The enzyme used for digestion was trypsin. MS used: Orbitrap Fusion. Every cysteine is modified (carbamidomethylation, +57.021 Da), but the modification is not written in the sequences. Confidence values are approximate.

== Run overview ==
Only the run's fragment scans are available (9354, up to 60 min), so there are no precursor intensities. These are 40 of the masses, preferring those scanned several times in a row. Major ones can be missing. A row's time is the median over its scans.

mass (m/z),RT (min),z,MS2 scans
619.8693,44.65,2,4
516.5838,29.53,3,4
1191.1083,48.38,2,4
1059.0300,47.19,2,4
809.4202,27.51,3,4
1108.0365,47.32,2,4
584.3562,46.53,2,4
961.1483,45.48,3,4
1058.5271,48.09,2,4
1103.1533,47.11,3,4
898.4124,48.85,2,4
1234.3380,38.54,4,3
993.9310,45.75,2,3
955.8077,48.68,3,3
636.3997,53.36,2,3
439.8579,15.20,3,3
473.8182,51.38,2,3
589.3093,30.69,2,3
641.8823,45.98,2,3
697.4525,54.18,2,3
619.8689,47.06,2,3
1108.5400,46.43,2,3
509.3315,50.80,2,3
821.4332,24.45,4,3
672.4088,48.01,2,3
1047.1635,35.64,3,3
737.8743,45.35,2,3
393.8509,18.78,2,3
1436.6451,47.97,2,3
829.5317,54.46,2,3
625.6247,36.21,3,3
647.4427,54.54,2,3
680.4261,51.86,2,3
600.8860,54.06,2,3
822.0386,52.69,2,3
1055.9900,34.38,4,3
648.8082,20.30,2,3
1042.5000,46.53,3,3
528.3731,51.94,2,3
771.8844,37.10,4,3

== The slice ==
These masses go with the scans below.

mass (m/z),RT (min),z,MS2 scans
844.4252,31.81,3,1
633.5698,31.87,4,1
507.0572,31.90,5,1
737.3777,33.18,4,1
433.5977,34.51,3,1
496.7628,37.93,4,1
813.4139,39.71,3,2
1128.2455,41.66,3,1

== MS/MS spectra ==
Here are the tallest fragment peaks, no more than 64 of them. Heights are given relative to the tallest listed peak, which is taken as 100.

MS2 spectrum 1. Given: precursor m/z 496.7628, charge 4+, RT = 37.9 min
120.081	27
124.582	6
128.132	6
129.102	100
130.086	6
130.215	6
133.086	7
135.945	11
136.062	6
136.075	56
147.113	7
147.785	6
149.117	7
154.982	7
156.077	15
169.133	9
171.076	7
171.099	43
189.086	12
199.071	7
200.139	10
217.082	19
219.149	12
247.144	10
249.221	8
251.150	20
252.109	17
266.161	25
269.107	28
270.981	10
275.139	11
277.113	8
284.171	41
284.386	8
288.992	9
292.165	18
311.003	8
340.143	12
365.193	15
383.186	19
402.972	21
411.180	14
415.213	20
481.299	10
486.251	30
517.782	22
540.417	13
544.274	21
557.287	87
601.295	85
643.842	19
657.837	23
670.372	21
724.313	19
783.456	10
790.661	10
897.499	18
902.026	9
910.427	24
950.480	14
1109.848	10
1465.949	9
Assigned peaks: 129.102 = y1-H2O | 130.086 = y1-NH3 | 136.075 = imm. Y | 147.113 = y1 | 189.086 = int. SE-CO | 199.071 = int. SE-H2O | 217.082 = int. SE | 251.150 = int. LH | 252.109 = int. HN | 266.161 = y2-H2O | 269.107 = int. MH | 275.139 = b2-NH3 | 284.171 = y2 | 292.165 = b2 | 340.143 = int. AMH | 365.193 = int. LHN | 411.180 = int. AAMH | 415.213 = y3 | 486.251 = y4 | 517.782 = y9++ | 544.274 = b9++ | 557.287 = y5 | 601.295 = b10++ | 657.837 = b11++ | 670.372 = y6 | 724.313 = b6 | 783.456 = y7 | 897.499 = y8 | 950.480 = b8
Best hit: YKSESEILHNILAAMHK
Chance of being right: 99%
Close rivals: none close

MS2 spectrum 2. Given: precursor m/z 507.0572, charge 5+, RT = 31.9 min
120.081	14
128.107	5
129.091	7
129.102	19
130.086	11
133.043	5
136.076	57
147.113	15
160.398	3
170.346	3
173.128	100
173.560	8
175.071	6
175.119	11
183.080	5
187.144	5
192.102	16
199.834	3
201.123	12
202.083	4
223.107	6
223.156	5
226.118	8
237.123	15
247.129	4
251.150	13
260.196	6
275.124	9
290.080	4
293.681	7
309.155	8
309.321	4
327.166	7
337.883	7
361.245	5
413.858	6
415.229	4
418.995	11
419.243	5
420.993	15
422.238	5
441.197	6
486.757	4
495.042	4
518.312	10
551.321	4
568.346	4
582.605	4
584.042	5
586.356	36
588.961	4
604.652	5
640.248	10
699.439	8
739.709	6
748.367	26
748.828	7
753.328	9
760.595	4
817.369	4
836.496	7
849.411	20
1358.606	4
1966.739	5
Assigned peaks: 120.081 = imm. F | 129.102 = y1-H2O | 130.086 = y1-NH3 | 133.043 = imm. C(cam) | 136.076 = imm. Y | 147.113 = y1 | 173.128 = a2 | 201.123 = b2 | 223.156 = int. HL-CO | 226.118 = int. PQ | 247.129 = int. HH-CO | 251.150 = int. HL | 260.196 = y2 | 275.124 = int. HH | 293.681 = y5++ | 309.155 = int. PQT-H2O | 327.166 = int. PQT | 361.245 = y3 | 568.346 = y5-H2O | 586.356 = y5 | 699.439 = y6 | 836.496 = y7
Best hit: SLDSYHHLQCFGIHHLPQTIK
Chance of being right: 90%
Close rivals: none close

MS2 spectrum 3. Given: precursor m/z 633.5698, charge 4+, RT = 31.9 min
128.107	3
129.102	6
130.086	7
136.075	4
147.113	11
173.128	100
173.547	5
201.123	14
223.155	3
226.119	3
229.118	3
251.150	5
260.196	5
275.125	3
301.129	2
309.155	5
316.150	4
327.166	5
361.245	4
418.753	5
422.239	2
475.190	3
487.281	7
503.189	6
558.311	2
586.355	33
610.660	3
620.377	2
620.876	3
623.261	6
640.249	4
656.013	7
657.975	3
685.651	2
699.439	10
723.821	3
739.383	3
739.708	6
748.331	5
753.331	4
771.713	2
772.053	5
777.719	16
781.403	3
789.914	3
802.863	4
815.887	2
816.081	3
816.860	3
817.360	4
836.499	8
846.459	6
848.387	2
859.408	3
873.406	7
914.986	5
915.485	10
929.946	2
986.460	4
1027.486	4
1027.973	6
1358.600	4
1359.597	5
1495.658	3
The same neutral mass as scan 2, in a different charge state and at about the same time. Shared peaks include scan 2's b2, y1, y2, y3, y5, y6 and y7.
Assigned peaks: 129.102 = y1-H2O | 130.086 = y1-NH3 | 136.075 = imm. Y | 147.113 = y1 | 173.128 = a2 | 201.123 = b2 | 223.155 = int. HL-CO | 226.119 = int. PQ | 229.118 = int. LD | 251.150 = int. HL | 260.196 = y2 | 275.125 = int. HH | 301.129 = int. YH | 309.155 = int. PQT-H2O | 316.150 = b3 | 327.166 = int. PQT | 361.245 = y3 | 418.753 = y7++ | 487.281 = y8++ | 503.189 = int. DSYH | 586.355 = y5 | 656.013 = y16+++ | 699.439 = y6 | 739.383 = y18+++ | 777.719 = y19+++ | 781.403 = y13-NH3++ | 789.914 = y13++ | 836.499 = y7 | 846.459 = y14++ | 848.387 = b14++ | 914.986 = y15++ | 915.485 = y15++ isotope
Best hit: SLDSYHHLQCFGIHHLPQTIK
Chance of being right: 99%
Close rivals: none close

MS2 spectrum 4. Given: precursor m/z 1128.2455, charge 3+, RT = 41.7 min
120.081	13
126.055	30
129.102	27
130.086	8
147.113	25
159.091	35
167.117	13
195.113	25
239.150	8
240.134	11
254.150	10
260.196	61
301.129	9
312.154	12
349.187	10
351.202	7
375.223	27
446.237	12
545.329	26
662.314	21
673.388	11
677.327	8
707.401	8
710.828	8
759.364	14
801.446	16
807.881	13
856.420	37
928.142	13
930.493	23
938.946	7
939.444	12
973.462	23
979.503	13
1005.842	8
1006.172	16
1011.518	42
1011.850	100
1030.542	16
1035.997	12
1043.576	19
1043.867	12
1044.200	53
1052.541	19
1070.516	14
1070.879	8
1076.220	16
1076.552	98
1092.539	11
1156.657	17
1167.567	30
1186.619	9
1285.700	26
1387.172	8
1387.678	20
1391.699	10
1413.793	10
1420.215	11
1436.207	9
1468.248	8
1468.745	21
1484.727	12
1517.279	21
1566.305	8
Assigned peaks: 120.081 = imm. F | 129.102 = a2 | 130.086 = y1-NH3 | 147.113 = y1 | 159.091 = imm. W | 254.150 = b3 | 260.196 = y2 | 312.154 = int. PVD | 349.187 = int. PPPG | 351.202 = b4 | 375.223 = y3 | 446.237 = int. PPPPG | 545.329 = y5 | 673.388 = y6 | 707.401 = y12++ | 801.446 = y7 | 930.493 = y8 | 1030.542 = y17++ | 1043.576 = y9 | 1043.867 = y28+++ | 1076.220 = y29+++ | 1156.657 = y10 | 1285.700 = y11 | 1413.793 = y12 | 1468.248 = y26++ | 1468.745 = y26++ isotope
Best hit: GVPPPPGPPSEPVDWNFAQKELLEQQGIDIK
Chance of being right: 99%
Close rivals: none close

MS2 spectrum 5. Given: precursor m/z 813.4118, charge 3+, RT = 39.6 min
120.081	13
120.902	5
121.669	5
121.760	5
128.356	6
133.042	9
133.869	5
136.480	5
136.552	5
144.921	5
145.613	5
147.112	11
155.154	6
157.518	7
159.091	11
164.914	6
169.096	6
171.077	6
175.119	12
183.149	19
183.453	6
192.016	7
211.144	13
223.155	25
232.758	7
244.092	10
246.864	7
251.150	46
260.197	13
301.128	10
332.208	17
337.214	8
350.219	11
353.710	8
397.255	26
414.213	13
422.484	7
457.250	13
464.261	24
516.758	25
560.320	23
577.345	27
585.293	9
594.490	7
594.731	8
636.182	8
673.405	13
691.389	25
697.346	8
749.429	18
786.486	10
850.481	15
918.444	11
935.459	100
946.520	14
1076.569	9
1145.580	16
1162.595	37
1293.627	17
Assigned peaks: 133.042 = imm. C(cam) | 147.112 = y1 | 183.149 = int. PL-CO | 211.144 = int. PL | 223.155 = a2 | 244.092 = int. NE | 251.150 = b2 | 260.197 = y2 | 301.128 = int. YH | 332.208 = b3-H2O | 350.219 = b3 | 397.255 = y3 | 414.213 = int. LYH | 464.261 = b4 | 516.758 = b9++ | 560.320 = y4 | 577.345 = b5 | 673.405 = y5 | 691.389 = b6 | 786.486 = y6 | 935.459 = b8 | 946.520 = y7 | 1145.580 = b10 | 1162.595 = y9 | 1293.627 = y10
Best hit: HLVNLNEDPLMSECLLYHIK
Chance of being right: 99%
Close rivals: none close

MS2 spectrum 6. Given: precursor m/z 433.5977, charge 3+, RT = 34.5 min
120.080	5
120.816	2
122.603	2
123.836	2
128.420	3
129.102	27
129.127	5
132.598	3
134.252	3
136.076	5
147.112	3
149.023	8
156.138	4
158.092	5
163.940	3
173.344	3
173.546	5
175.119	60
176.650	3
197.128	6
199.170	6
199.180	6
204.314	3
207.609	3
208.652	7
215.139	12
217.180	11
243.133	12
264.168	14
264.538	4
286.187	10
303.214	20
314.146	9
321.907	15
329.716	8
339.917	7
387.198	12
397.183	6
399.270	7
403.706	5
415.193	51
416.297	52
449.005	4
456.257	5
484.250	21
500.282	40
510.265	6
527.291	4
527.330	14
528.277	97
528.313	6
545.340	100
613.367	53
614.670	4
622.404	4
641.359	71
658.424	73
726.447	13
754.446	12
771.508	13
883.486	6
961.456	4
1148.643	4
Assigned peaks: 158.092 = y1-NH3 | 175.119 = y1 | 208.652 = y3++ | 215.139 = a2 | 243.133 = b2 | 264.168 = y4-H2O++ | 286.187 = y2-NH3 | 303.214 = y2 | 329.716 = y5++ | 399.270 = y3-NH3 | 416.297 = y3 | 527.330 = y4-H2O | 528.277 = int. ELER | 528.313 = y4-NH3 | 545.340 = y4 | 613.367 = a5 | 641.359 = b5 | 658.424 = y5 | 726.447 = a6 | 754.446 = b6 | 883.486 = b7
Best hit: LELERLELKR
Chance of being right: 90%
Close rivals: LELRELELKR (10%)

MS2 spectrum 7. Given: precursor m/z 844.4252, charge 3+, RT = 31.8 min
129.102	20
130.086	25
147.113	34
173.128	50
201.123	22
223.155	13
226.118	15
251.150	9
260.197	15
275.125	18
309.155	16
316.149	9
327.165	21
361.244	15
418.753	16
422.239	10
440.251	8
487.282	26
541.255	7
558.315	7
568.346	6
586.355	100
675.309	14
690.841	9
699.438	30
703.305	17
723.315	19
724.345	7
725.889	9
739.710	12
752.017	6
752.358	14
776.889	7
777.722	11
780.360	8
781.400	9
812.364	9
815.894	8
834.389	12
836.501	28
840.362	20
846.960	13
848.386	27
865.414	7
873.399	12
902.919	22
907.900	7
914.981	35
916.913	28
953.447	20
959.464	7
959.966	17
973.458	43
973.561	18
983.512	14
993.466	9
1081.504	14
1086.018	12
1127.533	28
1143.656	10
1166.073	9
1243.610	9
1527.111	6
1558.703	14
Same neutral mass as scan 3, in a different charge state and at about the same time. Recurring here: scan 3's y3, y5, y6, y7, y7++, y8++, y15++ and y19+++.
Assigned peaks: 129.102 = y1-H2O | 130.086 = y1-NH3 | 147.113 = y1 | 173.128 = a2 | 201.123 = b2 | 223.155 = int. HL-CO | 226.118 = int. PQ | 251.150 = int. HL | 260.197 = y2 | 275.125 = int. HH | 309.155 = int. PQT-H2O | 316.149 = b3 | 327.165 = int. PQT | 361.244 = y3 | 418.753 = y7++ | 440.251 = int. LPQT | 487.282 = y8++ | 541.255 = b9++ | 568.346 = y5-H2O | 586.355 = y5 | 675.309 = a6 | 699.438 = y6 | 703.305 = b6 | 723.315 = b12++ | 725.889 = y12++ | 777.722 = y19+++ | 781.400 = y13-NH3++ | 812.364 = a7 | 836.501 = y7 | 840.362 = b7 | 848.386 = b14++ | 914.981 = y15++ | 916.913 = b15++ | 953.447 = b8 | 973.458 = b16++ | 973.561 = y8 | 983.512 = y16++ | 1081.504 = b9 | 1086.018 = b18++ | 1127.533 = b19-H2O++ | 1143.656 = y10 | 1166.073 = y19++ | 1558.703 = b13
Best hit: SLDSYHHLQCFGIHHLPQTIK
Chance of being right: 99%
Close rivals: none close

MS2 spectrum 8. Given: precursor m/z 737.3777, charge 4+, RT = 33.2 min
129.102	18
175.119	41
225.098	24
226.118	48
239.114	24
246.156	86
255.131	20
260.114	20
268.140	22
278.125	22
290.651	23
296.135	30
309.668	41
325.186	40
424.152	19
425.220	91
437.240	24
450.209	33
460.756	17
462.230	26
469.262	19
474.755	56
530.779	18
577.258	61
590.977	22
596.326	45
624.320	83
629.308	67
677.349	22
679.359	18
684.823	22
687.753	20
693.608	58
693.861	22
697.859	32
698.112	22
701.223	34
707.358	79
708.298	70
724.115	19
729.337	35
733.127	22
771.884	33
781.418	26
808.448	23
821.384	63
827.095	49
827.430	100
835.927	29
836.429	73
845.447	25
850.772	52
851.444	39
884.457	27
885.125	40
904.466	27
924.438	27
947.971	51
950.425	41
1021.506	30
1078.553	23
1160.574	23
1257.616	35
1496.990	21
Assigned peaks: 175.119 = y1 | 225.098 = int. SH | 226.118 = int. PQ | 239.114 = int. HT | 246.156 = y2 | 268.140 = b5-H2O++ | 278.125 = int. ASH-H2O | 296.135 = int. ASH | 325.186 = int. PQV | 425.220 = b8++ | 437.240 = int. EPPL | 462.230 = y4 | 474.755 = b9++ | 577.258 = y5 | 596.326 = a6 | 624.320 = b6 | 629.308 = y11++ | 684.823 = y12-H2O++ | 708.298 = y6 | 733.127 = precursor-NH3++++ | 821.384 = y7 | 845.447 = b15++ | 950.425 = y8 | 1257.616 = y11
Best hit: RASHTAPQVLFSHKEPPLELMDTDAR
Chance of being right: 90%
Close rivals: none close

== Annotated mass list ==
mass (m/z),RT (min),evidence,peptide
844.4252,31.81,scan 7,SLDSYHHLQCFGIHHLPQTIK
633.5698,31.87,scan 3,SLDSYHHLQCFGIHHLPQTIK
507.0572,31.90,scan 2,SLDSYHHLQCFGIHHLPQTIK
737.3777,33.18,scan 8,RASHTAPQVLFSHKEPPLELMDTDAR
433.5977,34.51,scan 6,LELERLELKR
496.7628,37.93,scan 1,YKSESEILHNILAAMHK
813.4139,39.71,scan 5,HLVNLNEDPLMSECLLYHIK
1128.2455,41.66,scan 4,GVPPPPGPPSEPVDWNFAQKELLEQQGIDIK